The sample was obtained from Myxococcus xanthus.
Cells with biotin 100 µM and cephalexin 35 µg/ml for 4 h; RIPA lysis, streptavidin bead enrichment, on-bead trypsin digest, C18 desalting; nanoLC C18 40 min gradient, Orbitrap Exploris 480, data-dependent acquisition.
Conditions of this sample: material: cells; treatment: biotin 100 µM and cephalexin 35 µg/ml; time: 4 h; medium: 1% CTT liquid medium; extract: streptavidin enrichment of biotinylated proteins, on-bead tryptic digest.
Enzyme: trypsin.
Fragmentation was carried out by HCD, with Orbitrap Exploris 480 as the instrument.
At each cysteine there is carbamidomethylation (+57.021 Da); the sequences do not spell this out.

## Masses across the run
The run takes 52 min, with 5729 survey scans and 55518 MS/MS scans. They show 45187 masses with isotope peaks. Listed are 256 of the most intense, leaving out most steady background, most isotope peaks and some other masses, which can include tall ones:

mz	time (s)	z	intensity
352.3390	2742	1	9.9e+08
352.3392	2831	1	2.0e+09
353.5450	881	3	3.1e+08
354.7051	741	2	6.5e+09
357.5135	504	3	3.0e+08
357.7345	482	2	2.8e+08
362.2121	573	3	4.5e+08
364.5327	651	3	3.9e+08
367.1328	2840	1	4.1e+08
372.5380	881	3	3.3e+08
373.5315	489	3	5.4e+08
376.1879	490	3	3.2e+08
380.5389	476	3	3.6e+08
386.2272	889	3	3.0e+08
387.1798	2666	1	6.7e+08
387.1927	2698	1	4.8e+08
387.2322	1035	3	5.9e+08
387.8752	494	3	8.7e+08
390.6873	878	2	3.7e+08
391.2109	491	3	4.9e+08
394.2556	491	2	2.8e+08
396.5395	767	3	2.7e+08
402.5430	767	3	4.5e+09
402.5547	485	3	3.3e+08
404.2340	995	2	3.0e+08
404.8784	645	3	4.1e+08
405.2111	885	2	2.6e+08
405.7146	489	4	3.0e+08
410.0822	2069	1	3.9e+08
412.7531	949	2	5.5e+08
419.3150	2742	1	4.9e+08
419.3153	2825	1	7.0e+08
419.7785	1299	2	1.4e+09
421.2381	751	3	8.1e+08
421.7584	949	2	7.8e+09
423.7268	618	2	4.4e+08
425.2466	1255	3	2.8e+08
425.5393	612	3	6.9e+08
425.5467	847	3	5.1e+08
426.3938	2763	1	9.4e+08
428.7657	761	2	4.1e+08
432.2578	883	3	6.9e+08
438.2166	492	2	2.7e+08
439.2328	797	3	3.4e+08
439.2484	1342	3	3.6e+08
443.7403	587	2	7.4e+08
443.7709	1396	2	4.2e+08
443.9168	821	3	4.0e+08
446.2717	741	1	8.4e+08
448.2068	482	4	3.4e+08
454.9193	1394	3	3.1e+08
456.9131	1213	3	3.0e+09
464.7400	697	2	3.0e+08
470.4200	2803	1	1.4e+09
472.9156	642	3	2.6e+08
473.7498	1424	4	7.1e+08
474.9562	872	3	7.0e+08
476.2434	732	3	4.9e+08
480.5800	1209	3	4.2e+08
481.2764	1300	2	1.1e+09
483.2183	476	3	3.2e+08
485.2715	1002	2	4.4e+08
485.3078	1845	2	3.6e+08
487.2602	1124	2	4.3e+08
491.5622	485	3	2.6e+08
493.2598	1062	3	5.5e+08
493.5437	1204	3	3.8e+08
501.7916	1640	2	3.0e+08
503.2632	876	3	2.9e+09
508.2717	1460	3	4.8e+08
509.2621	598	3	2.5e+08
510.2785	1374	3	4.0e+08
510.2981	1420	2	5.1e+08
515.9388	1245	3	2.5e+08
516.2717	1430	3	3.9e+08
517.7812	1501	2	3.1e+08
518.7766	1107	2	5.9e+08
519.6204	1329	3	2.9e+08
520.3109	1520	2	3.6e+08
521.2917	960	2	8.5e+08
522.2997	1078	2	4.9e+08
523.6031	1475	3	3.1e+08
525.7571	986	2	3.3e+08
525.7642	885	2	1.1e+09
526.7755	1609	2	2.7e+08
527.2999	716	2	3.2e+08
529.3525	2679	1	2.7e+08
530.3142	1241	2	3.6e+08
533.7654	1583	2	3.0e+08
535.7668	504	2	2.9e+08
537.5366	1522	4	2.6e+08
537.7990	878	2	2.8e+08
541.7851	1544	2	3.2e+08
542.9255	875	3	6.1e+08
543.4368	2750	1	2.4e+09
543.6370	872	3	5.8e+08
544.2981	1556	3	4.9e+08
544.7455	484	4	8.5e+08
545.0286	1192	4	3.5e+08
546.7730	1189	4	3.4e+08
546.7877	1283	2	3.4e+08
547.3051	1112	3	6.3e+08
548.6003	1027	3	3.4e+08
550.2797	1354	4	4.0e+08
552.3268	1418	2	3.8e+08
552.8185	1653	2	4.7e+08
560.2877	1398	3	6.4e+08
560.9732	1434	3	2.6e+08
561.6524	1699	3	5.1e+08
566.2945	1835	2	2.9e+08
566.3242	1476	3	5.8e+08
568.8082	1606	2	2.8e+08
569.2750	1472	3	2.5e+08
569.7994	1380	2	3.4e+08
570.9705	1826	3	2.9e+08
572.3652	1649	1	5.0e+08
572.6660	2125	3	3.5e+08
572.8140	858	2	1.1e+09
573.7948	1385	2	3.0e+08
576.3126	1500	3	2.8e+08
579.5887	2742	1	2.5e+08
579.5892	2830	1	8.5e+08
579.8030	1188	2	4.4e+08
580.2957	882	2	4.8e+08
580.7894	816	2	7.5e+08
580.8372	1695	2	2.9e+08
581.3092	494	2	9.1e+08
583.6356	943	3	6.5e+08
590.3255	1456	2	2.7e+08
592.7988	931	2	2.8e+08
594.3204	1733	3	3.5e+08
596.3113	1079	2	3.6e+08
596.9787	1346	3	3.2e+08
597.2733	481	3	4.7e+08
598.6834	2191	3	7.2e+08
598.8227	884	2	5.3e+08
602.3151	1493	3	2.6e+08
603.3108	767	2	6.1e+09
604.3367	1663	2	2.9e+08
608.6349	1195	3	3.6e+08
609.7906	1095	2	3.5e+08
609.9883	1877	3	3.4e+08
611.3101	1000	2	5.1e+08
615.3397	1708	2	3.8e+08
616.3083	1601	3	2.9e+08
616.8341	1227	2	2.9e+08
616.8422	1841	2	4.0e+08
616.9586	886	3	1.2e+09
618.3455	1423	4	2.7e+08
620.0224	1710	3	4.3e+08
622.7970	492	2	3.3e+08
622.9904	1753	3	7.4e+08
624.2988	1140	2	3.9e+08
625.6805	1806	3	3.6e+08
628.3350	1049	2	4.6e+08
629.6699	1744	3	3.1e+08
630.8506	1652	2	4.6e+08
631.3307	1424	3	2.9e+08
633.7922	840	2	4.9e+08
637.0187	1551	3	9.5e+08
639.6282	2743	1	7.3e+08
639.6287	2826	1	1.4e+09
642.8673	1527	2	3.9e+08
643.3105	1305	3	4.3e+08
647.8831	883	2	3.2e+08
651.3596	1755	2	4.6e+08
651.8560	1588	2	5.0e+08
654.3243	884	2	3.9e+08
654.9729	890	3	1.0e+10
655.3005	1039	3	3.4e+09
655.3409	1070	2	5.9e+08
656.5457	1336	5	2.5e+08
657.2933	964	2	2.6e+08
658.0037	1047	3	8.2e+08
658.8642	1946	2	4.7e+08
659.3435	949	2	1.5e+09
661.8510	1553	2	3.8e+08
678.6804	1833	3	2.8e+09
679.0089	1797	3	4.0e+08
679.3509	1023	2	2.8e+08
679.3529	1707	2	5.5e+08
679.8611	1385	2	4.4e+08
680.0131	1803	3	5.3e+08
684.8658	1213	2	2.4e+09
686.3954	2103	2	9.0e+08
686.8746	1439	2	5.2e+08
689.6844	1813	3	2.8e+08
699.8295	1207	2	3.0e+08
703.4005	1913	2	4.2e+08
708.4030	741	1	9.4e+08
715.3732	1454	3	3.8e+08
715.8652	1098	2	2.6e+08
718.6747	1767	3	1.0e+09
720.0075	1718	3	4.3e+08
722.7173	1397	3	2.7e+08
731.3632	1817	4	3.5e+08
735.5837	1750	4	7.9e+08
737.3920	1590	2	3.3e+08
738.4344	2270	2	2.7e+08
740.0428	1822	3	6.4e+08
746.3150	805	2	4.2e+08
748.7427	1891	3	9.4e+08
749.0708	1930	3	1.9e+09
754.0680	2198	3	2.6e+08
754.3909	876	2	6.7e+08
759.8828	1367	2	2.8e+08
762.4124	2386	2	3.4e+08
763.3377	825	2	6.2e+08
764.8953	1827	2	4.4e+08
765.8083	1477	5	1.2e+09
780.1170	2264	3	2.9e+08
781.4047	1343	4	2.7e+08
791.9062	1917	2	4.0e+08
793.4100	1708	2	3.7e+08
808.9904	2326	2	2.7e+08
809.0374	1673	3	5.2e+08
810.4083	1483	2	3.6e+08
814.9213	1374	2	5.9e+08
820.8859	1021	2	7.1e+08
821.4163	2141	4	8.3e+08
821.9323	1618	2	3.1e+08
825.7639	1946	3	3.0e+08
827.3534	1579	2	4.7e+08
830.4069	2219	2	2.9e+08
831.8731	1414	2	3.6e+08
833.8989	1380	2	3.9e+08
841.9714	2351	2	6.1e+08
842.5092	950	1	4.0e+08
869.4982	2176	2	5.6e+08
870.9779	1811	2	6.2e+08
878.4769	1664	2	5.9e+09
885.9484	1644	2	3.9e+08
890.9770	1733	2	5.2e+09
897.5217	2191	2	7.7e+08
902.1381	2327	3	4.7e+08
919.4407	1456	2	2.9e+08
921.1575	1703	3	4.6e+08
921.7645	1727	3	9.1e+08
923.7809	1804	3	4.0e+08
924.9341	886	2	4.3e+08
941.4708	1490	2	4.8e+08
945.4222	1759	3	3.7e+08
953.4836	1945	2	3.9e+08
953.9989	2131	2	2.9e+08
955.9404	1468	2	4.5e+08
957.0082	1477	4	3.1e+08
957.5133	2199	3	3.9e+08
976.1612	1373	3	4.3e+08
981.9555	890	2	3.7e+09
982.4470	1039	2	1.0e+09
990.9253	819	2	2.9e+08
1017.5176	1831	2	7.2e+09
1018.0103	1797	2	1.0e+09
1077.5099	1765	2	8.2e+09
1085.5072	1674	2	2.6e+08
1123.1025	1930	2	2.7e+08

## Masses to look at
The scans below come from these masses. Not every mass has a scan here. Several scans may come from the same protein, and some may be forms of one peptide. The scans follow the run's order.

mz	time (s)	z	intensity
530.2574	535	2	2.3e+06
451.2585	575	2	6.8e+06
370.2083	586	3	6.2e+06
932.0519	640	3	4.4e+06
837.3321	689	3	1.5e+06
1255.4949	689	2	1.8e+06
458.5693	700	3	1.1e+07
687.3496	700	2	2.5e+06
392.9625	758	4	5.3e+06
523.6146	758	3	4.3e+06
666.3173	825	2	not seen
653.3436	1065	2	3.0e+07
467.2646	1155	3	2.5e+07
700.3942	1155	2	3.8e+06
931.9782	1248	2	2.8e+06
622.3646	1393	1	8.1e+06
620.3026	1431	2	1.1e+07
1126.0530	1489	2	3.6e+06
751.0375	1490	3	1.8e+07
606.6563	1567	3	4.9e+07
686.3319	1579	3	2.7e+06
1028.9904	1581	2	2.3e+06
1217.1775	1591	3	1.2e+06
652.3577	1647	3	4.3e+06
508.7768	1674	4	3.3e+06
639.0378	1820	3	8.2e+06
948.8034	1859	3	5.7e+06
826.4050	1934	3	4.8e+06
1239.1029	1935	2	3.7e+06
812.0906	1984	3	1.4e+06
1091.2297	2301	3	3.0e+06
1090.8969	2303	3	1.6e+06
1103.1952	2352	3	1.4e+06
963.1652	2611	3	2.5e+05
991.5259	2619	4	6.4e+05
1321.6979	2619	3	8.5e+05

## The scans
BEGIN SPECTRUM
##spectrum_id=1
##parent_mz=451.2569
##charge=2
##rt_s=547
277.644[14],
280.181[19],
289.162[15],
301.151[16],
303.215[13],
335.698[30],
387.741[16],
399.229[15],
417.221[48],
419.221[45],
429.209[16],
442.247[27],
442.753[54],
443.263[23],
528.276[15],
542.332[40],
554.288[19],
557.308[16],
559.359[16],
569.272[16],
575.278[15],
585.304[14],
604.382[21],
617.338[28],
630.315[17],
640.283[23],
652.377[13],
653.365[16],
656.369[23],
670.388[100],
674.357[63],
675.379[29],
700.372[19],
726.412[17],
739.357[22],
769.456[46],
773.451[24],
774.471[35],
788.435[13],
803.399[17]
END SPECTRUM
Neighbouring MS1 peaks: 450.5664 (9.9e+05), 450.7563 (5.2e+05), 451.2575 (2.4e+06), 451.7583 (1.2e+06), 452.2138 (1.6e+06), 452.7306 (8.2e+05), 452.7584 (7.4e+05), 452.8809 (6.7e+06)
Rank 1: IKGGSVQVN (confidence 95%)
Fragment matches: 301.151 int GGSV, 335.698 b7^2, 442.247 p-18^2, 442.753 p-17^2, 443.263 b5, 528.276 y5-18, 542.332 b6, 585.304 y6-18, 652.377 b7-18, 653.365 b7-17, 670.388 b7, 769.456 b8, 788.435 y8

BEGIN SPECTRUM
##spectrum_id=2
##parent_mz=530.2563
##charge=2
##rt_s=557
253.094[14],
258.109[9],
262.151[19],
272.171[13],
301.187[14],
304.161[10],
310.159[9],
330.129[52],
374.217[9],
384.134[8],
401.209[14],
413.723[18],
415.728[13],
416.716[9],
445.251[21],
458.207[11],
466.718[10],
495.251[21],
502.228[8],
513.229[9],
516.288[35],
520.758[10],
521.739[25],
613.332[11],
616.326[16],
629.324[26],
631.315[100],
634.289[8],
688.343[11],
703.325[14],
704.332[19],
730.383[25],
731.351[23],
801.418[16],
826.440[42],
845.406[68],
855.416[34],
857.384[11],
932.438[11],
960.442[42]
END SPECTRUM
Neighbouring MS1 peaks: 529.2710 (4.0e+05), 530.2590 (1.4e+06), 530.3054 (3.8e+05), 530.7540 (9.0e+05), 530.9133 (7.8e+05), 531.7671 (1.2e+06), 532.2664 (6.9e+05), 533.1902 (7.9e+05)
Rank 1: VDDVDAAAQR (confidence 99%)
Fragment matches: 258.109 int DAA, 330.129 b3, 374.217 y3, 445.251 y4, 516.288 y5, 521.739 p-17^2, 631.315 y6, 730.383 y7, 845.406 y8, 960.442 y9

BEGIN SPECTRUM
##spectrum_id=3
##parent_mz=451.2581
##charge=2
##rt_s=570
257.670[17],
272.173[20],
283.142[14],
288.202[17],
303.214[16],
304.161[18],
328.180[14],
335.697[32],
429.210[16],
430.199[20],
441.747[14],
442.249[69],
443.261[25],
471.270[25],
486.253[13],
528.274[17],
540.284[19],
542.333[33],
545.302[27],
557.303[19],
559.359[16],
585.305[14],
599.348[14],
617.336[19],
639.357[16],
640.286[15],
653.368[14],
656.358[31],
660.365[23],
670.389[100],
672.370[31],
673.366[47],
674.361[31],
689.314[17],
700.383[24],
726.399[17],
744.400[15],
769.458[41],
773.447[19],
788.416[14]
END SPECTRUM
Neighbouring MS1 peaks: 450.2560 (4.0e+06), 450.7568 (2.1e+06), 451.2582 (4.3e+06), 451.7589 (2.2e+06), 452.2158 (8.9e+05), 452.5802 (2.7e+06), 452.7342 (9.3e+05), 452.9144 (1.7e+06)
Same precursor as scan 1 and at about the same time. The peaks in common include that scan's b5, b6, b7, b7^2, b8 and y8.
Rank 1: IKGGSVQVN (confidence 95%)
Fragment matches: 335.697 b7^2, 442.249 p-18^2, 443.261 b5, 528.274 y5-18, 542.333 b6, 585.305 y6-18, 653.368 b7-17, 670.389 b7, 769.458 b8, 788.416 y8

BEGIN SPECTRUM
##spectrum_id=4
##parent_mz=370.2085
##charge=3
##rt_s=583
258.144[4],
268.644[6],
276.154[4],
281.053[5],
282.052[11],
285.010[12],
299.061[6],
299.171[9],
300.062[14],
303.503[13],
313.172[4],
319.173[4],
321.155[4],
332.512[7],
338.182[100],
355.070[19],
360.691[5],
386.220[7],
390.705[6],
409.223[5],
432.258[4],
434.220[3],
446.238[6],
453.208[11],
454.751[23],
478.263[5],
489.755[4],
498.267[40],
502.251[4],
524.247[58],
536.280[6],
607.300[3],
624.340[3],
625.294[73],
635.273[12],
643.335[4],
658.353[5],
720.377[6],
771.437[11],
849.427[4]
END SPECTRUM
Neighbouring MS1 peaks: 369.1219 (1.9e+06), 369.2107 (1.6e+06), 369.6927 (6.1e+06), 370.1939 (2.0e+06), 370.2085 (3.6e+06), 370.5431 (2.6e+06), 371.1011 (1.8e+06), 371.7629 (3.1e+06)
Rank 1: LSHLRPEEK (confidence 99%)
Fragment matches: 258.144 y2-18, 276.154 y2, 303.503 y7^3, 332.512 y8^3, 338.182 b3, 386.220 y6^2, 446.238 y7-17^2, 454.751 y7^2, 489.755 y8-17^2, 498.267 y8^2, 502.251 y4, 658.353 y5, 771.437 y6

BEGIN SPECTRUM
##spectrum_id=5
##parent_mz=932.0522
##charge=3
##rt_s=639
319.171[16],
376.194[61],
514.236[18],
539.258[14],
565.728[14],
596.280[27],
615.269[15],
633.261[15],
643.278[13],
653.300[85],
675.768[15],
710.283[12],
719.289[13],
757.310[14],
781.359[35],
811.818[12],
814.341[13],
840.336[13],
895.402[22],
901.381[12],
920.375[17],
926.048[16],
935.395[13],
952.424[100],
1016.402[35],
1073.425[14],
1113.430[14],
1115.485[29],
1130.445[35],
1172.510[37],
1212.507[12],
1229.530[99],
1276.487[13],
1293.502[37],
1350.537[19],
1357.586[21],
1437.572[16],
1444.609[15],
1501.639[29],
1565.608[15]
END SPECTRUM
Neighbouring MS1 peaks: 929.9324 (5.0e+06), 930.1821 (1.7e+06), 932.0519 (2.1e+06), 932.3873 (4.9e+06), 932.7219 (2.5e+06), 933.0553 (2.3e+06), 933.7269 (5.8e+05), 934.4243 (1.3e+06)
Rank 1: QRGGDEGGGSDGGYGSQGGYGNQGGYGGSR (confidence 90%); alternatively RQGGDEGGGSDGGYGSQGGYGNQGGYGGSR (confidence 5%)
Fragment matches (best match): 319.171 y3, 376.194 y4, 514.236 b5, 539.258 y5, 565.728 b13^2, 596.280 y6, 615.269 y13^2, 643.278 b6, 653.300 y7, 675.768 b15^2, 710.283 b16-18^2, 719.289 b16^2, 781.359 y8, 811.818 b18^2, 814.341 b9, 840.336 b19^2, 895.402 y9, 901.381 b10, 926.048 p-18^3, 935.395 y10-17, 952.424 y10, 1016.402 b11, 1073.425 b12, 1113.430 b13-17, 1115.485 y11, 1130.445 b13, 1172.510 y12, 1212.507 y13-17, 1229.530 y13, 1276.487 b14-17, 1293.502 b14, 1350.537 b15, 1357.586 y14, 1437.572 b16, 1444.609 y15, 1501.639 y16, 1565.608 b17

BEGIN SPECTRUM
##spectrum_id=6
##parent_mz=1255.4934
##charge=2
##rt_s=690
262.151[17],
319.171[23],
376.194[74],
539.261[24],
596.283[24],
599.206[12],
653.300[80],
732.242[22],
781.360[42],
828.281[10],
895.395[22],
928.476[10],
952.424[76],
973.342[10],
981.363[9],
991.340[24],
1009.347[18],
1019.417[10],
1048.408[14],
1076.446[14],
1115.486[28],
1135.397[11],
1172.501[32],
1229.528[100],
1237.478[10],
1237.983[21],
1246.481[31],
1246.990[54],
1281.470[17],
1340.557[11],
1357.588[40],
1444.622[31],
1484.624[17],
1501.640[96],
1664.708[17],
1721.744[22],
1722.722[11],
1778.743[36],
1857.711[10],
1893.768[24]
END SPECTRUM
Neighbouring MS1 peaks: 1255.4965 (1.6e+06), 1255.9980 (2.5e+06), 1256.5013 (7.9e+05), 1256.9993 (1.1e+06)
Compared with scan 5, this peptide measures about 284.16 Da lighter. The peaks in common include scan 5's y9, y10, y11, y12, y13, y14, y15 and y16. Shifted by that mass: that scan's b11 to 732.242 (b9 here), b14 to 1009.347 (b12 here), b17 to 1281.470 (b15 here).
Rank 1: GGDEGGGSDGGYGSQGGYGNQGGYGGSR (confidence 99%)
Fragment matches: 262.151 y2, 319.171 y3, 376.194 y4, 539.261 y5, 596.283 y6, 599.206 b8-18, 653.300 y7, 732.242 b9, 781.360 y8, 828.281 b11-18, 895.395 y9, 952.424 y10, 991.340 b12-18, 1009.347 b12, 1019.417 y22^2, 1076.446 y24^2, 1115.486 y11, 1135.397 b14-18, 1172.501 y12, 1229.528 y13, 1246.481 p-18^2, 1246.990 p-17^2, 1281.470 b15, 1340.557 y14-17, 1357.588 y14, 1444.622 y15, 1484.624 y16-17, 1501.640 y16, 1664.708 y17, 1721.744 y18, 1778.743 y19, 1857.711 b21, 1893.768 y20

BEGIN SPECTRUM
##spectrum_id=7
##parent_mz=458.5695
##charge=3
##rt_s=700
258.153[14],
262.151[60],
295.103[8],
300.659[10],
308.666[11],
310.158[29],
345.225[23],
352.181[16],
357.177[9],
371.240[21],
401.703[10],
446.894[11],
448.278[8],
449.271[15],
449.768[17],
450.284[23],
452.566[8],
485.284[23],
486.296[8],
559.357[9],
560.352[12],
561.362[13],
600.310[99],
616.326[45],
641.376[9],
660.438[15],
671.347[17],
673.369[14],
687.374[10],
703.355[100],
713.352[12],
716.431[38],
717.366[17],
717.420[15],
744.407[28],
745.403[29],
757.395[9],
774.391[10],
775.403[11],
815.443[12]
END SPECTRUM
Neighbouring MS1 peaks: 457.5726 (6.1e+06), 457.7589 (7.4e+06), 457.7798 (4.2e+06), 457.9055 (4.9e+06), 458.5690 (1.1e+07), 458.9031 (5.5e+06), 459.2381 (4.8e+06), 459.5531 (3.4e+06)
Rank 1: RTLNDASK[Biotin]SR (confidence 90%)
Fragment matches: 258.153 b2, 262.151 y2, 300.659 b5^2, 308.666 y3^2, 352.181 y4^2, 371.240 b3, 452.566 p-18^3, 485.284 b4, 600.310 b5, 616.326 y3, 671.347 b6, 703.355 y4, 774.391 y5

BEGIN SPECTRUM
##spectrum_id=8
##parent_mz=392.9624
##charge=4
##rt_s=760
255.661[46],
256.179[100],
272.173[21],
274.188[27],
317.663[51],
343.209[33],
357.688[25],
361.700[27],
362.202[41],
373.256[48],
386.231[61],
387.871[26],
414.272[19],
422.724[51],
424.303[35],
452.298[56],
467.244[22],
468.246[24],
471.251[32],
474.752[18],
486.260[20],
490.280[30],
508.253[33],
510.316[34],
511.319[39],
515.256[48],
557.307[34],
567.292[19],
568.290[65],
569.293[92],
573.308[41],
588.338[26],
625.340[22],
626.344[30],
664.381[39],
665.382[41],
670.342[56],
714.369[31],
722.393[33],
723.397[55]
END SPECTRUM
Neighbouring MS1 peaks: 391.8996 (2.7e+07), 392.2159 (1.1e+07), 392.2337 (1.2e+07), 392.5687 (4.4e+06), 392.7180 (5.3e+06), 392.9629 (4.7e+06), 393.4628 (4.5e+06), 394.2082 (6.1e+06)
Rank 1: PVGRPHAEPLGDAPR (confidence 90%)
Fragment matches: 272.173 y2, 343.209 y3, 422.724 b8^2, 471.251 b9^2, 490.280 b5-17, 515.256 y5, 626.344 b6-18

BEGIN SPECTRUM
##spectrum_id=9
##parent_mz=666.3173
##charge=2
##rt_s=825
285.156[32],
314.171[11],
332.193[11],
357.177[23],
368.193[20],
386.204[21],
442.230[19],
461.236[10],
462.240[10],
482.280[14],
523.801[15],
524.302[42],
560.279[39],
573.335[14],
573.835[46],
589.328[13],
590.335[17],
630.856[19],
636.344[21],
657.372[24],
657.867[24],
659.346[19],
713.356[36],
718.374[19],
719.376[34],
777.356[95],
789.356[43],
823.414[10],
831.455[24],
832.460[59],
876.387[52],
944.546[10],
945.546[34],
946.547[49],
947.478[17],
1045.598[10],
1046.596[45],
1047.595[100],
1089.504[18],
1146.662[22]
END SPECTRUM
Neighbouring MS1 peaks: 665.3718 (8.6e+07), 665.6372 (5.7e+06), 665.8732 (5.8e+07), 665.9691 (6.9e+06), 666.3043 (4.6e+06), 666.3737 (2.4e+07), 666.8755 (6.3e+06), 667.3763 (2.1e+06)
Rank 1: IENVSPEEMQR (confidence 90%)
Fragment matches: 357.177 b3, 789.356 y6, 876.387 y7, 1089.504 y9
Likely also present: ANVTLLEKENAK, 2+, precursor 665.37. Ions: 285.156 b3, 332.193 y3, 386.204 b4, 461.236 y4, 589.328 y5, 718.374 y6, 831.455 y7, 944.546 y8

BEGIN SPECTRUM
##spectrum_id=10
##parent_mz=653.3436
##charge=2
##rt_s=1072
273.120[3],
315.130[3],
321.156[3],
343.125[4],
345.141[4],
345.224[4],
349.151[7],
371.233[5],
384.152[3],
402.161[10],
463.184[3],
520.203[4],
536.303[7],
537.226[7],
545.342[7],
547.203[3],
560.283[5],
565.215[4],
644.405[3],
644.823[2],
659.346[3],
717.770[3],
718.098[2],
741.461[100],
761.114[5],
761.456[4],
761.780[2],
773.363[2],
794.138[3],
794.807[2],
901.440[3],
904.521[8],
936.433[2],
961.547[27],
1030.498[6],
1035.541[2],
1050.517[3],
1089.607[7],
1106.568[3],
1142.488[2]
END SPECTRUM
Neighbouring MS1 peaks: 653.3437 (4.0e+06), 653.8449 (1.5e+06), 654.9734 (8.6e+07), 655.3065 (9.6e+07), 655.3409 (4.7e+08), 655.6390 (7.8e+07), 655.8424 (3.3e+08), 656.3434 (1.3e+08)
Rank 1: SEQGYPVTVAVR (confidence 99%)
Fragment matches: 315.130 int EQG, 345.141 b3, 345.224 y3, 349.151 int QGY, 371.233 y7^2, 384.152 b4-18, 402.161 b4, 536.303 y10-18^2, 537.226 a5, 545.342 y5, 565.215 b5, 644.405 y6, 644.823 p-17^2, 741.461 y7, 904.521 y8, 961.547 y9, 1089.607 y10

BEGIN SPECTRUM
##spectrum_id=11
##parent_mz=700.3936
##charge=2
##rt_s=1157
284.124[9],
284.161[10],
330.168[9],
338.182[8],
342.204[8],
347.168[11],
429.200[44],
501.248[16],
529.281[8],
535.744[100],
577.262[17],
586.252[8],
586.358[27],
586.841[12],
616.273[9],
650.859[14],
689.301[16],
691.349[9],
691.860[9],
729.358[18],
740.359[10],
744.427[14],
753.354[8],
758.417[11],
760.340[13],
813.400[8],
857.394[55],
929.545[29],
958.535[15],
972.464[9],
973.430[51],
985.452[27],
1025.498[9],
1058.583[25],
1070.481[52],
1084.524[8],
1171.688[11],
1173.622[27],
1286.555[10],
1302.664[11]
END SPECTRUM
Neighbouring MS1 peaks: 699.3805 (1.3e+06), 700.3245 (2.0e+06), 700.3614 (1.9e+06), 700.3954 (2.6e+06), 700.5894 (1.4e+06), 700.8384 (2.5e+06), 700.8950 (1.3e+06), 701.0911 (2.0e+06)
Rank 1: VEIEGKDEIVLR (confidence 90%)
Fragment matches: 342.204 b3, 650.859 y11^2, 744.427 y6, 929.545 y8, 1058.583 y9, 1171.688 y10
Likely also present: PEGSASLQLAVGDR, 2+, precursor 700.36. Ions: 284.124 b3, 347.168 y3, 758.417 y7, 958.535 y9, 1173.622 y12, 1302.664 y13

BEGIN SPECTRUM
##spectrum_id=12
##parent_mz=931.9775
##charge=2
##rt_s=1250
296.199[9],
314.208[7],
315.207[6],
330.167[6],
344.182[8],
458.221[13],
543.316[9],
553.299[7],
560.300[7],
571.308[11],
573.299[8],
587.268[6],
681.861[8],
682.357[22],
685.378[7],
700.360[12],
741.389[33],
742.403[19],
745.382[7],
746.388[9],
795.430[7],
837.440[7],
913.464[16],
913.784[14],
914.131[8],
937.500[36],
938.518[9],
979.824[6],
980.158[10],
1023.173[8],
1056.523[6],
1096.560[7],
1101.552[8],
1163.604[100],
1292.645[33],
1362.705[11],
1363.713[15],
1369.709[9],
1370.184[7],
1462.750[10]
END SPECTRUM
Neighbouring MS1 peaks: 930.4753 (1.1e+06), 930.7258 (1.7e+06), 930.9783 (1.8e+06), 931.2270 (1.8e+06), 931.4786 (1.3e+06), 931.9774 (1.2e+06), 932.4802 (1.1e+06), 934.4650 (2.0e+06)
Rank 1: LDTAGIEPEPVPAPTEAR (confidence 90%)
Fragment matches: 330.167 b3, 458.221 b5, 543.316 a6, 553.299 b6-18, 571.308 b6, 573.299 y5, 741.389 y7, 937.500 y9, 1163.604 y11, 1292.645 y12, 1369.709 b14-18, 1462.750 y14

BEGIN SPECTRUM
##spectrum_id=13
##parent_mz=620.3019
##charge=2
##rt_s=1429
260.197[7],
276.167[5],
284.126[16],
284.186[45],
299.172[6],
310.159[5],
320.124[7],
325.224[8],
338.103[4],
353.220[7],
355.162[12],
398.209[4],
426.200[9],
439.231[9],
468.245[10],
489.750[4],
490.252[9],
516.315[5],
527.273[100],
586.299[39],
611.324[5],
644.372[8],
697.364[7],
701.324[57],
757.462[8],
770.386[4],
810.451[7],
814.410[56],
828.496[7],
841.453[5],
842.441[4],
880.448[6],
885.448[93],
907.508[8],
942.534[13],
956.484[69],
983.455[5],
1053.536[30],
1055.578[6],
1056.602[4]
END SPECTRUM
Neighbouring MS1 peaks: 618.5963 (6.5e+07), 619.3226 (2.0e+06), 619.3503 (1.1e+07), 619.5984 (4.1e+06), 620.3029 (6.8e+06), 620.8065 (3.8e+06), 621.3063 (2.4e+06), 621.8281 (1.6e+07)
Rank 1: DAPAALDFYTR (confidence 99%)
Fragment matches: 276.167 y2, 284.126 b3, 353.220 int PAAL, 355.162 b4, 426.200 b5, 439.231 y3, 468.245 int PAALD, 527.273 y9^2, 586.299 y4, 701.324 y5, 814.410 y6, 885.448 y7, 956.484 y8, 1053.536 y9
Likely also present: LAINAIQLGQAK, 2+, precursor 620.37. Ions: 516.315 y5, 644.372 y6, 757.462 y7, 828.496 y8, 942.534 y9

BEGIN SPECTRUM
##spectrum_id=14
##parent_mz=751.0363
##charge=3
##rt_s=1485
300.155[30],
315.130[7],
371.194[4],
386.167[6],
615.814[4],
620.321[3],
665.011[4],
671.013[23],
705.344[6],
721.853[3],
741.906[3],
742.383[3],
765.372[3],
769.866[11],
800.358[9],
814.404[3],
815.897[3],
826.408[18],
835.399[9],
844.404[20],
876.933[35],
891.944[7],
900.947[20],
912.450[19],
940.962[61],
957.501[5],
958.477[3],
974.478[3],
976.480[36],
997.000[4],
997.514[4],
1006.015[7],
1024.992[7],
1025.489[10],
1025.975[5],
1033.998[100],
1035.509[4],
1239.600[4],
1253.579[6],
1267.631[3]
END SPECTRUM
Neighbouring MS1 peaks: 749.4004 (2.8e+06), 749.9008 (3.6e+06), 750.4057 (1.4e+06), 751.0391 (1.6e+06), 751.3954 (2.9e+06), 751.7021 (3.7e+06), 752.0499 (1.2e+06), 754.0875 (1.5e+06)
Rank 1: AIDAGATLERPIQDEFYGER (confidence 99%)
Fragment matches: 300.155 b3, 315.130 int DAGA, 371.194 b4, 705.344 y11^2, 769.866 y12^2, 800.358 y6, 826.408 y13^2, 876.933 y14^2, 912.450 y15^2, 940.962 y16^2, 974.478 b18^2, 976.480 y17^2, 1024.992 y18-18^2, 1025.489 y18-17^2, 1033.998 y18^2, 1253.579 y10

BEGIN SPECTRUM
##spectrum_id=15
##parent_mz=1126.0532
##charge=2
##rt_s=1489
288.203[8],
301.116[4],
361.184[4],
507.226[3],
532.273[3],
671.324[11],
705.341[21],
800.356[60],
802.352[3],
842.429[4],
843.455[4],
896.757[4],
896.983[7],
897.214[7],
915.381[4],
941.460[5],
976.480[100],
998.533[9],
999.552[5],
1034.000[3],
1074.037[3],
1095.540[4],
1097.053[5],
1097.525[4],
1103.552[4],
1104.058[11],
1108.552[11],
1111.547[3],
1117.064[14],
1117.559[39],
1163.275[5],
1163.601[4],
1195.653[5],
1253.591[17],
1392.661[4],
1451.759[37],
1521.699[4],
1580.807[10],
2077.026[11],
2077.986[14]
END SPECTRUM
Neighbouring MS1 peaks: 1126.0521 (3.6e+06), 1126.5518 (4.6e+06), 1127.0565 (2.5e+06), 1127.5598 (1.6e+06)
The same neutral mass as scan 14, at another charge and at about the same time. The peaks in common include that scan's y6, y10, y11^2, y17^2 and y18^2.
Rank 1: AIDAGATLERPIQDEFYGER (confidence 90%)
Fragment matches: 361.184 y3, 507.226 y4-17, 671.324 y5, 705.341 y11^2, 800.356 y6, 842.429 b9, 915.381 y7, 976.480 y17^2, 998.533 b10, 1034.000 y18^2, 1117.064 p-18^2, 1117.559 p-17^2, 1253.591 y10, 1392.661 y11-17, 1451.759 b14, 1521.699 y12-17, 1580.807 b15, 2077.026 b19

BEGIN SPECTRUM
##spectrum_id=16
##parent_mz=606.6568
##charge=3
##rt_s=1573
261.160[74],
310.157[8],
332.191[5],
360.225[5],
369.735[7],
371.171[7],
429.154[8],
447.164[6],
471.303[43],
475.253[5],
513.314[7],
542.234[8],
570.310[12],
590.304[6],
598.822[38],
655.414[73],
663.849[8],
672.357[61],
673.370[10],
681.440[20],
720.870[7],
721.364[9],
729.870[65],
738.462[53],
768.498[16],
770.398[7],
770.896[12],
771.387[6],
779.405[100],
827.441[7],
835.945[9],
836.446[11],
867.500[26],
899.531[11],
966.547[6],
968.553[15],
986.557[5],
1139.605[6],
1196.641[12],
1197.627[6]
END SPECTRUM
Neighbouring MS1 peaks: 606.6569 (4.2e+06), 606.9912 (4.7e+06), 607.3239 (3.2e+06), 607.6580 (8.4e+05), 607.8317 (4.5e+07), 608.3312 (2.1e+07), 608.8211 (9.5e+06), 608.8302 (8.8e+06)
Rank 1: FLVDFGGNTEGPLPAKR (confidence 99%)
Fragment matches: 261.160 b2, 360.225 b3, 369.735 y7^2, 471.303 y4, 475.253 b4, 570.310 y11^2, 590.304 y12-17^2, 598.822 y12^2, 663.849 y13-17^2, 672.357 y13^2, 681.440 y6, 720.870 y14-18^2, 721.364 y14-17^2, 729.870 y14^2, 738.462 y7, 770.398 y15-18^2, 770.896 y15-17^2, 779.405 y15^2, 835.945 y16^2, 836.446 y16^2 isotope, 867.500 y8, 968.553 y9, 1196.641 y12

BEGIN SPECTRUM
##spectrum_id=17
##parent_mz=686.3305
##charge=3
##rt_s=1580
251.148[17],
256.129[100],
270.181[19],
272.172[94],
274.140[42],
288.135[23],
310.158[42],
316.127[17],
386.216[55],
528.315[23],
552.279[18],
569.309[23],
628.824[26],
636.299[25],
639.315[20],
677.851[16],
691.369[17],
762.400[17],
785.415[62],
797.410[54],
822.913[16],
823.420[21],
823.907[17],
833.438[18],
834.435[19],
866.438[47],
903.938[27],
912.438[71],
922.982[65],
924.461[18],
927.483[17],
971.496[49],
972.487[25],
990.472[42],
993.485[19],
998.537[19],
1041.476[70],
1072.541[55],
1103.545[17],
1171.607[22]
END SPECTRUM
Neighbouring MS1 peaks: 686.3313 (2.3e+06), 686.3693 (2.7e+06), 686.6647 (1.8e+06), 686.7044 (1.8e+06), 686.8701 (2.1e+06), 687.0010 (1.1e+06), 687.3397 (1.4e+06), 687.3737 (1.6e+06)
Rank 1: SSVIWENSLEDGK[Biotin]NPR (confidence 40%)
Fragment matches: 256.129 b3-18, 272.172 y2, 274.140 b3, 386.216 y3, 797.410 y5, 912.438 y6, 1041.476 y7

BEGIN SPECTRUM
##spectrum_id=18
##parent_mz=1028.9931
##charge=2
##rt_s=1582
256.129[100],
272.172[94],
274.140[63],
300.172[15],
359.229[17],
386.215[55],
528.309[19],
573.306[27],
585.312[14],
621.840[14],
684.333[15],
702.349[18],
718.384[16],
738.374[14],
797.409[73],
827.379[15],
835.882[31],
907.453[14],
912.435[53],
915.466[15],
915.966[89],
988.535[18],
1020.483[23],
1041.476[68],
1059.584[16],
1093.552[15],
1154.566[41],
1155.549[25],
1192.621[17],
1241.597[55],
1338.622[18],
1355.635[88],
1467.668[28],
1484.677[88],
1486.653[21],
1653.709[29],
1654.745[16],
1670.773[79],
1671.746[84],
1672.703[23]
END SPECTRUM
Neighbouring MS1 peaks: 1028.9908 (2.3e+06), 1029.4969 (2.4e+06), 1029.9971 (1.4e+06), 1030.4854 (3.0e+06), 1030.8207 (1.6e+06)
Rank 1: SSVIWENSLEDGK[Biotin]NPR (confidence 90%)
Fragment matches: 256.129 b3-18, 272.172 y2, 274.140 b3, 300.172 int IW, 386.215 y3, 573.306 b5, 684.333 b6-18, 702.349 b6, 797.409 y5, 827.379 b13-18^2, 835.882 y12^2, 912.435 y6, 1020.483 p-17^2, 1041.476 y7, 1154.566 y8, 1241.597 y9, 1338.622 y10-17, 1355.635 y10, 1467.668 y11-17, 1484.677 y11, 1653.709 y12-17, 1654.745 b13-17, 1670.773 y12, 1671.746 b13

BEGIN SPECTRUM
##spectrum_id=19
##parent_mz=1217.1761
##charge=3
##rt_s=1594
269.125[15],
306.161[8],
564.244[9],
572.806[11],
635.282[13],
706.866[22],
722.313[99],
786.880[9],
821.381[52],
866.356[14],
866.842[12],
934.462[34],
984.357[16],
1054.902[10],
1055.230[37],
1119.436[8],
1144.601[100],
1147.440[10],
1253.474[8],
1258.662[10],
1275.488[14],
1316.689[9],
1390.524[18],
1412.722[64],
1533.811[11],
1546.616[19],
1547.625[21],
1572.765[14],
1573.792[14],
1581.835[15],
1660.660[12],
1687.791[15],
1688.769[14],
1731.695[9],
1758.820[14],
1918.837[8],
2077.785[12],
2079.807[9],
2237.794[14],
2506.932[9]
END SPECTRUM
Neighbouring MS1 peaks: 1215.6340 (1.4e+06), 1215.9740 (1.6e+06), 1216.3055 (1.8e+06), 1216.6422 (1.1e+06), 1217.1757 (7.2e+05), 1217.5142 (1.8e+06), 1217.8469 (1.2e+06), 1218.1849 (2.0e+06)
Rank 1: YCARCGSEYQDGVNACADCPGNPLLVSAEEMR (confidence 99%)
Fragment matches: 269.125 int PGN, 306.161 y2, 564.244 y4, 572.806 y10^2, 635.282 y5, 706.866 y13^2, 722.313 y6, 786.880 y14^2, 821.381 y7, 866.356 b15^2, 934.462 y8, 984.357 b8, 1119.436 a9, 1144.601 y10, 1147.440 b9, 1253.474 b22^2, 1258.662 y11, 1275.488 b10, 1390.524 b11, 1412.722 y13, 1546.616 b13, 1547.625 b13 isotope, 1572.765 y14, 1660.660 b14, 1687.791 y15, 1731.695 b15, 1758.820 y16, 1918.837 y17, 2077.785 b18, 2237.794 b19

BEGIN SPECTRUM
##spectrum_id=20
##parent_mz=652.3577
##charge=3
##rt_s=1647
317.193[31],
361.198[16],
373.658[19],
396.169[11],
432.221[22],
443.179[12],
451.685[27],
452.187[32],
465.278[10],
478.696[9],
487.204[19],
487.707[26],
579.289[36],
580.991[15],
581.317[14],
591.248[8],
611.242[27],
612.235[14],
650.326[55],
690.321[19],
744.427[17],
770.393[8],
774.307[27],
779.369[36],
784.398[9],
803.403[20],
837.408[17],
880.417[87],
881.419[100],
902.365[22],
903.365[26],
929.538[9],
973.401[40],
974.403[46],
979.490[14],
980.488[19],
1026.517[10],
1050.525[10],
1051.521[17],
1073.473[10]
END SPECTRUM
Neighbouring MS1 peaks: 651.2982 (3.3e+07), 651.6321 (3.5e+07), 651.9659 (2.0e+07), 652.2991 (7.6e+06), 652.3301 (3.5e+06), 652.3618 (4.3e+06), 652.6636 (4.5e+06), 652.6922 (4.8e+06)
Rank 1: VDGQRVEIEGKDEIVLR (confidence 60%)
Fragment matches: 465.278 y8^2, 580.991 y15^3, 744.427 y6, 784.398 b7, 929.538 y8, 1026.517 b9
Likely also present: TGHEDAYQAVTEAFDAAR, 3+, precursor 651.30. Ions: 317.193 y3, 432.221 y4, 579.289 y5, 611.242 b6, 650.326 y6, 774.307 b7, 779.369 y7, 880.417 y8, 902.365 b8, 973.401 b9, 979.490 y9, 1050.525 y10

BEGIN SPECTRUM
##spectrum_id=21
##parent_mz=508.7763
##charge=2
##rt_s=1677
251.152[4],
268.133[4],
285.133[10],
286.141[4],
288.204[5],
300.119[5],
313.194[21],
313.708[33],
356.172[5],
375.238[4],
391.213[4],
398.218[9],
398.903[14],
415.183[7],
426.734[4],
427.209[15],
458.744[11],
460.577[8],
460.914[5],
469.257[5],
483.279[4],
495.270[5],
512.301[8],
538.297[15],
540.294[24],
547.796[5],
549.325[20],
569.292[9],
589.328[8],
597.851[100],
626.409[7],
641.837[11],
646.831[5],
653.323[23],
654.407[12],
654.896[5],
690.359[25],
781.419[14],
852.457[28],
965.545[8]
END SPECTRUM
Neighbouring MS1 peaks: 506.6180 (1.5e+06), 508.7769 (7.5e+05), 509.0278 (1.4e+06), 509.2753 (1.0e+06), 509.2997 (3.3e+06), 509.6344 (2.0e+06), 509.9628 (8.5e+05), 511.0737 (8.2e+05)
Rank 1: not identified

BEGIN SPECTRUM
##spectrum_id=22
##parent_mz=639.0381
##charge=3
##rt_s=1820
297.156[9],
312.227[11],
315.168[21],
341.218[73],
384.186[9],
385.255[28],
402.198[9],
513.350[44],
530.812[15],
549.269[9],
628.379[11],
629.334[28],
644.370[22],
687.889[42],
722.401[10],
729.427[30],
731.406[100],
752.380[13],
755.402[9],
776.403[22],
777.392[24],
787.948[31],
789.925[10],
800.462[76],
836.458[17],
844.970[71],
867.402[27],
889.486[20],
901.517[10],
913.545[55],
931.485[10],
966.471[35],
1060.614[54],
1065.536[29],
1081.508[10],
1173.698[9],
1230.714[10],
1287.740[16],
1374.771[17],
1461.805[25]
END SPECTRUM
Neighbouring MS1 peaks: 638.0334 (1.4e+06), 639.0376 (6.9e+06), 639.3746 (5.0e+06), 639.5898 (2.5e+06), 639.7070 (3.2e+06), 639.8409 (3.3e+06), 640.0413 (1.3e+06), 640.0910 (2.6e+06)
Rank 1: IINLSSGGLFIATDKPLR (confidence 99%)
Fragment matches: 297.156 int NLS-18, 315.168 int NLS, 341.218 b3, 385.255 y3, 402.198 int NLSS, 513.350 y4, 530.812 y9^2, 628.379 y5, 644.370 y12^2, 687.889 y13^2, 722.401 y14-18^2, 729.427 y6, 731.406 y14^2, 787.948 y15^2, 800.462 y7, 836.458 y16-17^2, 844.970 y16^2, 901.517 y17^2, 913.545 y8, 1060.614 y9, 1173.698 y10, 1230.714 y11, 1287.740 b13, 1374.771 y13, 1461.805 y14

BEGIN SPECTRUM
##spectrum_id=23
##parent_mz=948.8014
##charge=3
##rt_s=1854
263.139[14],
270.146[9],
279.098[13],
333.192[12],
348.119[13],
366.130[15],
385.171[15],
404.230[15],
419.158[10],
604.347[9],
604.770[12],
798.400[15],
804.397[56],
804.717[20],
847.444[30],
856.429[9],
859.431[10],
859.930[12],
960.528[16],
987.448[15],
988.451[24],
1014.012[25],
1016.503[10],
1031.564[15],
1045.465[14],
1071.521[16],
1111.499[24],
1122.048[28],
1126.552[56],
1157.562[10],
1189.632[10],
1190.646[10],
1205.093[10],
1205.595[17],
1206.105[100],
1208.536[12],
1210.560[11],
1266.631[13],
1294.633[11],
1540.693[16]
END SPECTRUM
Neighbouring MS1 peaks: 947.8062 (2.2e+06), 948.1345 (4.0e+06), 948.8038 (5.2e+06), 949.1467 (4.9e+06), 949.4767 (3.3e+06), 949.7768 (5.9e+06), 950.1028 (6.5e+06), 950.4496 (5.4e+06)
Rank 1: unknown
Some peaks fit a peptide that may have been co-isolated: YVLTGRYDSAPATDGSGTALGWTVAWK, 3+, precursor 948.47. Ions: 263.139 b2, 333.192 y2, 404.230 y3, 604.347 y5, 847.444 y7, 960.528 y8, 1031.564 y9, 1126.552 b10, 1189.632 y11

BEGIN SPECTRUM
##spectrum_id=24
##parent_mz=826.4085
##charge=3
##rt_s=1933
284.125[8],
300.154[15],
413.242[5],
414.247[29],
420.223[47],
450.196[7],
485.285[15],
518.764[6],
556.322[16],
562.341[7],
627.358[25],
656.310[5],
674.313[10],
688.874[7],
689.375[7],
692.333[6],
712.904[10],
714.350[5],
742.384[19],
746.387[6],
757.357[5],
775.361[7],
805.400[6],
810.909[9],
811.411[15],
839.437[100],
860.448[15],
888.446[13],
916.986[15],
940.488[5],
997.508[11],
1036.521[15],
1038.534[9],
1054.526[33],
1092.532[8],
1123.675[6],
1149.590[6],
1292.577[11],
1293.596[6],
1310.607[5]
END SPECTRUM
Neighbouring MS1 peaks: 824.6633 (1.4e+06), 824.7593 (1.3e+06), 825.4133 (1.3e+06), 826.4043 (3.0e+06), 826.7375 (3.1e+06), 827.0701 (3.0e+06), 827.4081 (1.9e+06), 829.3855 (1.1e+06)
Rank 1: SGEGFTLTLGEMSIGGTPDAAAPAAR (confidence 90%)
Fragment matches: 284.125 int PDA, 300.154 int LGE, 414.247 y4, 420.223 y9^2, 485.285 y5, 518.764 y12-18^2, 556.322 y6, 627.358 y7, 674.313 b7-18, 692.333 b7, 742.384 y8, 775.361 b8-18, 839.437 y9, 888.446 b9-18, 940.488 y10, 997.508 y11, 1036.521 y12-18, 1054.526 y12, 1092.532 b11, 1149.590 y13-18, 1292.577 b13-18, 1310.607 b13

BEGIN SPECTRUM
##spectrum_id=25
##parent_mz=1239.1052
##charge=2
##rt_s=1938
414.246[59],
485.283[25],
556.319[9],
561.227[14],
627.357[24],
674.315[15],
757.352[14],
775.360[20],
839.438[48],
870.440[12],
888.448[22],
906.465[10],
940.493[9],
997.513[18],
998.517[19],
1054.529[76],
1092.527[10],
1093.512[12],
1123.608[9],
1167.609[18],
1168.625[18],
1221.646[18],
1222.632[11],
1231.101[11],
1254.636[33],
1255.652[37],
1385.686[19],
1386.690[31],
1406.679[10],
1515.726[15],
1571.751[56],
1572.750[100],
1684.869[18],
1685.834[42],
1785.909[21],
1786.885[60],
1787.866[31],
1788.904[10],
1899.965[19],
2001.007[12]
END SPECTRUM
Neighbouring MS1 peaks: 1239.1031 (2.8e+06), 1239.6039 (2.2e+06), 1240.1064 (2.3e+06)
The same neutral mass as scan 24, at another charge and at about the same time. Shared peaks include that scan's y4, y5, y6, y7, y9, y10, y11 and y12.
Rank 1: SGEGFTLTLGEMSIGGTPDAAAPAAR (confidence 99%)
Fragment matches: 414.246 y4, 485.283 y5, 556.319 y6, 561.227 b6-18, 627.357 y7, 674.315 b7-18, 775.360 b8-18, 839.438 y9, 888.448 b9-18, 906.465 b9, 940.493 y10, 997.513 y11, 998.517 y11 isotope, 1054.529 y12, 1092.527 b11, 1167.609 y13, 1254.636 y14, 1385.686 y15, 1386.690 y15 isotope, 1571.751 y17, 1572.750 y17 isotope, 1785.909 y19

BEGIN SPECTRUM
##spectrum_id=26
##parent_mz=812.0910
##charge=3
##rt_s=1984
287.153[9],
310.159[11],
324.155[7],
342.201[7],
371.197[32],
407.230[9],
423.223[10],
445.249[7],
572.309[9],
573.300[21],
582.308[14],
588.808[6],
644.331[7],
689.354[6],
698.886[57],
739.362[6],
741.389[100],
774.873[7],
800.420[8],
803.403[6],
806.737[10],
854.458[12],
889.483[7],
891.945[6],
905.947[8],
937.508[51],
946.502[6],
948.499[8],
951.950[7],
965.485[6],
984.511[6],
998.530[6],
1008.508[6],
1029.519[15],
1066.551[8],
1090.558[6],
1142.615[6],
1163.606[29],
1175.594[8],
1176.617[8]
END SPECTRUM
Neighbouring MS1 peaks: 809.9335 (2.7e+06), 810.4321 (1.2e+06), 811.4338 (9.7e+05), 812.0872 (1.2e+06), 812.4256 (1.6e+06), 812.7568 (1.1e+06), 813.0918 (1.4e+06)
Against scan 12, this peptide measures about 571.31 Da heavier. The peaks in common include scan 12's y5, y7, y9 and y11. Shifted by that mass: that scan's b5 to 1029.519 (b10 here), b6 to 1142.615 (b11 here).
Rank 1: LLDVMLDTAGIEPEPVPAPTEAR (confidence 99%)
Fragment matches: 287.153 y5^2, 324.155 int PEP, 342.201 b3, 371.197 y7^2, 423.223 int PEPV, 572.309 b5, 573.300 y5, 582.308 y11^2, 644.331 y6, 741.389 y7, 800.420 b7, 937.508 y9, 1029.519 b10, 1066.551 y10, 1142.615 b11, 1163.606 y11

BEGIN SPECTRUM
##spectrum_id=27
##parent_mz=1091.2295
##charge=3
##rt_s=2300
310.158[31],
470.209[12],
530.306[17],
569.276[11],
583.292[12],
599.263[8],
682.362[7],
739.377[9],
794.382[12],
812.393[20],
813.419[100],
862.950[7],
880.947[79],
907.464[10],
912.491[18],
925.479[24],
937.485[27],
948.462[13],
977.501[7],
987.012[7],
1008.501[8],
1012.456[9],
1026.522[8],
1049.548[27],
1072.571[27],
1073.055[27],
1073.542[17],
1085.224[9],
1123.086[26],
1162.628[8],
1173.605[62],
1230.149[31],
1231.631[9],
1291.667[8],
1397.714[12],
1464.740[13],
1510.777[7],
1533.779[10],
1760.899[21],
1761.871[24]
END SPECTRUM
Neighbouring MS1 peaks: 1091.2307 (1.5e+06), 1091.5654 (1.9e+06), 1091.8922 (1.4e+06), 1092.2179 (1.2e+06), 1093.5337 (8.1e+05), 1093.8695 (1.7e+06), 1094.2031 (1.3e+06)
Rank 1: SGVVDK[Biotin]LTTGNVLPWWEIHVPADQQVR via the M+1 peak (confidence 90%)
Fragment matches: 470.209 int DK[Biotin], 530.306 y4, 569.276 int VDK[Biotin], 583.292 int DK[Biotin]L, 599.263 int PWWE, 682.362 int VDK[Biotin]L, 739.377 y12^2, 794.382 b6-18, 812.393 b6, 813.419 y7, 880.947 y14^2, 907.464 b7-18, 912.491 y8, 925.479 b7, 937.485 y15^2, 987.012 y16^2, 1008.501 b8-18, 1026.522 b8, 1049.548 y9, 1072.571 y18^2, 1085.224 p-17^3, 1123.086 y19^2, 1162.628 y10, 1173.605 y20^2, 1230.149 y21^2, 1291.667 y11, 1397.714 b12, 1464.740 y23^2, 1510.777 b13, 1760.899 y14

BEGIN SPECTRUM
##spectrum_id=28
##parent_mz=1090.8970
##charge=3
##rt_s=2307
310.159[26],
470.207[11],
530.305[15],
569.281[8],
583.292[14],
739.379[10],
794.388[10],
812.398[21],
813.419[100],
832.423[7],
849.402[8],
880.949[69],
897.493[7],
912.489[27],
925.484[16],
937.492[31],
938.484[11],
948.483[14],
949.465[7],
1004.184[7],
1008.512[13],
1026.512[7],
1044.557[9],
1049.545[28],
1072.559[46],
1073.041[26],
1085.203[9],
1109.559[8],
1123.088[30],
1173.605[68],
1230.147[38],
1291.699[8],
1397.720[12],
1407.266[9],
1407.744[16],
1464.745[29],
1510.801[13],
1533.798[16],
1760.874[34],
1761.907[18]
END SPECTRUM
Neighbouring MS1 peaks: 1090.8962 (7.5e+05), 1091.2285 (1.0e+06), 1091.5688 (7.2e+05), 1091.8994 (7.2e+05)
Rank 1: SGVVDK[Biotin]LTTGNVLPWWEIHVPADQQVR (confidence 80%)
Fragment matches: 470.207 int DK[Biotin], 530.305 y4, 583.292 int DK[Biotin]L, 739.379 y12^2, 794.388 b6-18, 812.398 b6, 813.419 y7, 832.423 y13^2, 849.402 int PWWEIH, 880.949 y14^2, 897.493 a7, 912.489 y8, 925.484 b7, 937.492 y15^2, 1008.512 b8-18, 1049.545 y9, 1072.559 y18^2, 1109.559 b9-18, 1123.088 y19^2, 1173.605 y20^2, 1230.147 y21^2, 1397.720 b12, 1464.745 y23^2, 1510.801 b13, 1760.874 y14

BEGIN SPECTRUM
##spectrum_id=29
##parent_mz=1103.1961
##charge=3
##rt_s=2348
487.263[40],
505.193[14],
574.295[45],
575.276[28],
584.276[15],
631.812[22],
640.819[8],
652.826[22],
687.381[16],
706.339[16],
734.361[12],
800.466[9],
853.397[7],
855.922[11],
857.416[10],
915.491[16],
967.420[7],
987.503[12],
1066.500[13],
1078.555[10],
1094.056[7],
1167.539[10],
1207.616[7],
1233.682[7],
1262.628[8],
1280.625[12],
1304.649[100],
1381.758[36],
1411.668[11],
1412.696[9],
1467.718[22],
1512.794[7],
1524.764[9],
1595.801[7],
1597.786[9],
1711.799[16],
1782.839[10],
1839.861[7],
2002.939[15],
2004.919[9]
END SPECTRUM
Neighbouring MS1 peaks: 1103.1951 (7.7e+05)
Rank 1: VGHAEMDLGGVTLMLADEYPEYDILSPQSR via the M+1 peak (confidence 99%)
Fragment matches: 487.263 y4, 505.193 int DEYP, 574.295 y5, 575.276 b12-18^2, 584.276 b12^2, 631.812 b13-18^2, 640.819 b13^2, 652.826 y11^2, 687.381 y6, 706.339 b14^2, 734.361 y12^2, 800.466 y7, 853.397 b8, 855.922 b17^2, 915.491 y8, 967.420 b10, 1066.500 b11, 1078.555 y9, 1167.539 b12, 1207.616 y10, 1262.628 b13-18, 1280.625 b13, 1304.649 y11, 1411.668 b14, 1467.718 y12, 1524.764 b15, 1595.801 b16, 1711.799 y14, 1782.839 y15, 1839.861 b18, 2002.939 b19

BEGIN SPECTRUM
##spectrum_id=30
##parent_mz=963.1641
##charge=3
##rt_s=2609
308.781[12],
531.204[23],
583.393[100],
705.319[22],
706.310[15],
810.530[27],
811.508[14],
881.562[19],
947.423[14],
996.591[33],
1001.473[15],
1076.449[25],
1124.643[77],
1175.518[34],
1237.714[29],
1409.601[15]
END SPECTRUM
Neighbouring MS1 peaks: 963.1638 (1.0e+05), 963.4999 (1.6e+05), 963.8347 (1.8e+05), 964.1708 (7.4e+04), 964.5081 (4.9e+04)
Rank 1: AGSAEDPFTAEVYAQLLQDANIPVLVR (confidence 90%)
Fragment matches: 531.204 b6, 583.393 y5, 810.530 y7, 881.562 y8, 947.423 b10, 996.591 y9, 1076.449 b11, 1124.643 y10, 1175.518 b12, 1237.714 y11, 1409.601 b14

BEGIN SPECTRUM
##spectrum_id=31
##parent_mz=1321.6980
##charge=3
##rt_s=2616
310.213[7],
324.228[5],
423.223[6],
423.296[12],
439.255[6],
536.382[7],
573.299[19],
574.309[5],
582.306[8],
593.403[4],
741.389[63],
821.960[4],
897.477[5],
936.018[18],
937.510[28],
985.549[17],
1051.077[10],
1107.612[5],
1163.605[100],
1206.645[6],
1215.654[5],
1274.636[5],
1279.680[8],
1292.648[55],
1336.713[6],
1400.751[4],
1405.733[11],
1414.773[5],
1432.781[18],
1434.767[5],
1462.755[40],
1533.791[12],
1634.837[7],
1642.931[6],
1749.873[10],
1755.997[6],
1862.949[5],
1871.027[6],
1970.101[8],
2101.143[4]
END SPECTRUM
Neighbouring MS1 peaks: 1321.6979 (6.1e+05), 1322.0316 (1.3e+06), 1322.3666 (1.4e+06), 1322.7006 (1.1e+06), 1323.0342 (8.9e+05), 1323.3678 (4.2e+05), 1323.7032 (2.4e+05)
Relative to scan 26, this peptide measures about 1528.82 Da heavier. Recurring here: that scan's y5, y7, y9, y11 and y11^2. Shifted by that mass: scan 26's b3 to 1871.027 (b18 here), b5 to 2101.143 (b20 here).
Rank 1: LPLVIGLEQGHSSTPLLDVMLDTAGIEPEPVPAPTEAR (confidence 99%)
Fragment matches: 310.213 int PLV, 324.228 b3, 423.223 int PEPV, 423.296 b4, 439.255 int PLLD, 536.382 b5, 573.299 y5, 582.306 y11^2, 593.403 b6, 741.389 y7, 821.960 b16^2, 936.018 b18^2, 937.510 y9, 985.549 b19^2, 1051.077 b20^2, 1107.612 b21^2, 1163.605 y11, 1206.645 b23-18^2, 1215.654 b23^2, 1274.636 y12-18, 1279.680 b25^2, 1292.648 y12, 1400.751 b27^2, 1405.733 y13, 1414.773 b14-18, 1432.781 b14, 1462.755 y14, 1533.791 y15, 1634.837 y16, 1642.931 b16, 1749.873 y17, 1755.997 b17, 1862.949 y18, 1871.027 b18, 1970.101 b19, 2101.143 b20

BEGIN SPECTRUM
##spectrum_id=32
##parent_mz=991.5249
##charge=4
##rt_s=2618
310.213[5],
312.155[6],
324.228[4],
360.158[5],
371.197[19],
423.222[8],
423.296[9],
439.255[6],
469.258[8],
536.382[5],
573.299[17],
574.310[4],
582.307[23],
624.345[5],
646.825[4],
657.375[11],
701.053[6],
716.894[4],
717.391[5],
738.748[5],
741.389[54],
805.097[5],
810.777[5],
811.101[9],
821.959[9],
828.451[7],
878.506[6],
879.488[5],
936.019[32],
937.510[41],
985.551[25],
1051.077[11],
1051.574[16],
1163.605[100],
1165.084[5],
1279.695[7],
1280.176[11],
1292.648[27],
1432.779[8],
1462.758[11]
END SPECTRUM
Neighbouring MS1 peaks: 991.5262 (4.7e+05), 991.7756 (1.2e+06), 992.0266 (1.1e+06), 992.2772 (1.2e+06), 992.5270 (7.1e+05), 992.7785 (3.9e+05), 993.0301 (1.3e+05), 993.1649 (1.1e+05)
The same neutral mass as scan 31, in a different charge state and at about the same time. Shared peaks include scan 31's b20^2, y5, y7, y9, y11, y11^2, y12 and y14.
Rank 1: LPLVIGLEQGHSSTPLLDVMLDTAGIEPEPVPAPTEAR (confidence 90%)
Fragment matches: 310.213 int PLV, 324.228 b3, 360.158 int MLD, 371.197 y7^2, 423.222 int PEPV, 423.296 b4, 439.255 int PLLD, 469.258 y9^2, 536.382 b5, 573.299 y5, 582.307 y11^2, 646.825 y12^2, 716.894 b14^2, 717.391 b14^2 isotope, 741.389 y7, 821.959 b16^2, 878.506 b17^2, 936.019 b18^2, 937.510 y9, 985.551 b19^2, 1051.077 b20^2, 1051.574 b20^2 isotope, 1163.605 y11, 1292.648 y12, 1432.779 b14, 1462.758 y14

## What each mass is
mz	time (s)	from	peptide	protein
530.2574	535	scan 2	VDDVDAAAQR	Glyoxalase family protein (Q1D103)
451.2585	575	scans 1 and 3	IKGGSVQVN	DUF6484 domain-containing protein (Q1DAK1)
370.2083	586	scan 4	LSHLRPEEK	Molecular chaperone DnaJ (A0AAE6KUW9)
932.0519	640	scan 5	QRGGDEGGGSDGGYGSQGGYGNQGGYGGSR	Uncharacterized protein (Q1CVW1)
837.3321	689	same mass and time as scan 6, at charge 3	GGDEGGGSDGGYGSQGGYGNQGGYGGSR	Uncharacterized protein (Q1CVW1)
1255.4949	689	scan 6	GGDEGGGSDGGYGSQGGYGNQGGYGGSR	Uncharacterized protein (Q1CVW1)
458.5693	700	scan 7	RTLNDASK[Biotin]SR	Uncharacterized protein (Q1CVW1)
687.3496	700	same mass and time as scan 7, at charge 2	RTLNDASK[Biotin]SR	Uncharacterized protein (Q1CVW1)
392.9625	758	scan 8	PVGRPHAEPLGDAPR	DUF6484 domain-containing protein (Q1DAK1)
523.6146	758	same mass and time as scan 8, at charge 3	PVGRPHAEPLGDAPR	DUF6484 domain-containing protein (Q1DAK1)
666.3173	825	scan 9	IENVSPEEMQR	Glyoxalase family protein (Q1D103)
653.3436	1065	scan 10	SEQGYPVTVAVR	Uncharacterized protein (Q1CVW1)
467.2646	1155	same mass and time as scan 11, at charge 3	VEIEGKDEIVLR	DUF6484 domain-containing protein (Q1DAK1)
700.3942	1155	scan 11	VEIEGKDEIVLR	DUF6484 domain-containing protein (Q1DAK1)
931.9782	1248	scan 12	LDTAGIEPEPVPAPTEAR	DUF6484 domain-containing protein (Q1DAK1)
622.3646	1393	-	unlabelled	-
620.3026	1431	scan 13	DAPAALDFYTR	Glyoxalase family protein (Q1D103)
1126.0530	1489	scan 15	AIDAGATLERPIQDEFYGER	Glyoxalase family protein (Q1D103)
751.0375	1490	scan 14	AIDAGATLERPIQDEFYGER	Glyoxalase family protein (Q1D103)
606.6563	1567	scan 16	FLVDFGGNTEGPLPAKR	DUF6484 domain-containing protein (Q1DAK1)
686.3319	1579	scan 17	SSVIWENSLEDGK[Biotin]NPR (only a guess)	Molecular chaperone DnaJ (A0AAE6KUW9), if the peptide is right
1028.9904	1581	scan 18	SSVIWENSLEDGK[Biotin]NPR	Molecular chaperone DnaJ (A0AAE6KUW9)
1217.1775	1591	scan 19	YCARCGSEYQDGVNACADCPGNPLLVSAEEMR	Uncharacterized protein (Q1D1Y0)
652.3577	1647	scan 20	VDGQRVEIEGKDEIVLR (uncertain)	DUF6484 domain-containing protein (Q1DAK1), if the peptide is right
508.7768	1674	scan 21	unlabelled	-
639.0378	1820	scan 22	IINLSSGGLFIATDKPLR	Molecular chaperone DnaJ (A0AAE6KUW9)
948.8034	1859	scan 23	unlabelled	-
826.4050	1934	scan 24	SGEGFTLTLGEMSIGGTPDAAAPAAR	Uncharacterized protein (Q1CVW1)
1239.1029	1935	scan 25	SGEGFTLTLGEMSIGGTPDAAAPAAR	Uncharacterized protein (Q1CVW1)
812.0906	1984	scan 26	LLDVMLDTAGIEPEPVPAPTEAR	DUF6484 domain-containing protein (Q1DAK1)
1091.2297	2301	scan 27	SGVVDK[Biotin]LTTGNVLPWWEIHVPADQQVR via the M+1 peak	Uncharacterized protein (Q1D1Y0)
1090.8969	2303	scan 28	SGVVDK[Biotin]LTTGNVLPWWEIHVPADQQVR (uncertain)	Uncharacterized protein (Q1D1Y0), if the peptide is right
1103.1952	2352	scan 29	VGHAEMDLGGVTLMLADEYPEYDILSPQSR via the M+1 peak	Glyoxalase family protein (Q1D103)
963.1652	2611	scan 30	AGSAEDPFTAEVYAQLLQDANIPVLVR	Uncharacterized protein (Q1D1Y0)
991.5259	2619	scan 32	LPLVIGLEQGHSSTPLLDVMLDTAGIEPEPVPAPTEAR	DUF6484 domain-containing protein (Q1DAK1)
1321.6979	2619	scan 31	LPLVIGLEQGHSSTPLLDVMLDTAGIEPEPVPAPTEAR	DUF6484 domain-containing protein (Q1DAK1)

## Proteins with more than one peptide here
- Scans 1, 3, 8, 11, 12, 16, 26, 31 and 32: 7 peptides of DUF6484 domain-containing protein (MXAN_2094, Q1DAK1). These scans cover residues 4-18, 38-54, 84-121, 127-138 and 169-177 of its 177 residues. Scan 20 may belong here too.
- Scans 2, 9, 13, 14, 15 and 29: 5 peptides of Glyoxalase family protein (MXAN_5527, Q1D103). These scans cover residues 27-37, 54-83, 94-123 and 141-151 of its 159 residues.
- Scans 4, 18 and 22: 3 peptides of Molecular chaperone DnaJ (BHS09_30075, A0AAE6KUW9). These scans cover residues 255-272, 294-309 and 315-323 of its 340 residues. Scan 17 may belong here too.
- Scans 5, 6, 7, 10, 24 and 25: 5 peptides of Uncharacterized protein (MXAN_7354, Q1CVW1). These scans cover residues 2-13, 30-55, 101-110 and 129-158 of its 184 residues.
- Scans 19, 27 and 30: 3 peptides of Uncharacterized protein (MXAN_5190, Q1D1Y0). These scans cover residues 3-34, 52-78 and 82-108 of its 160 residues. Scan 28 may belong here too.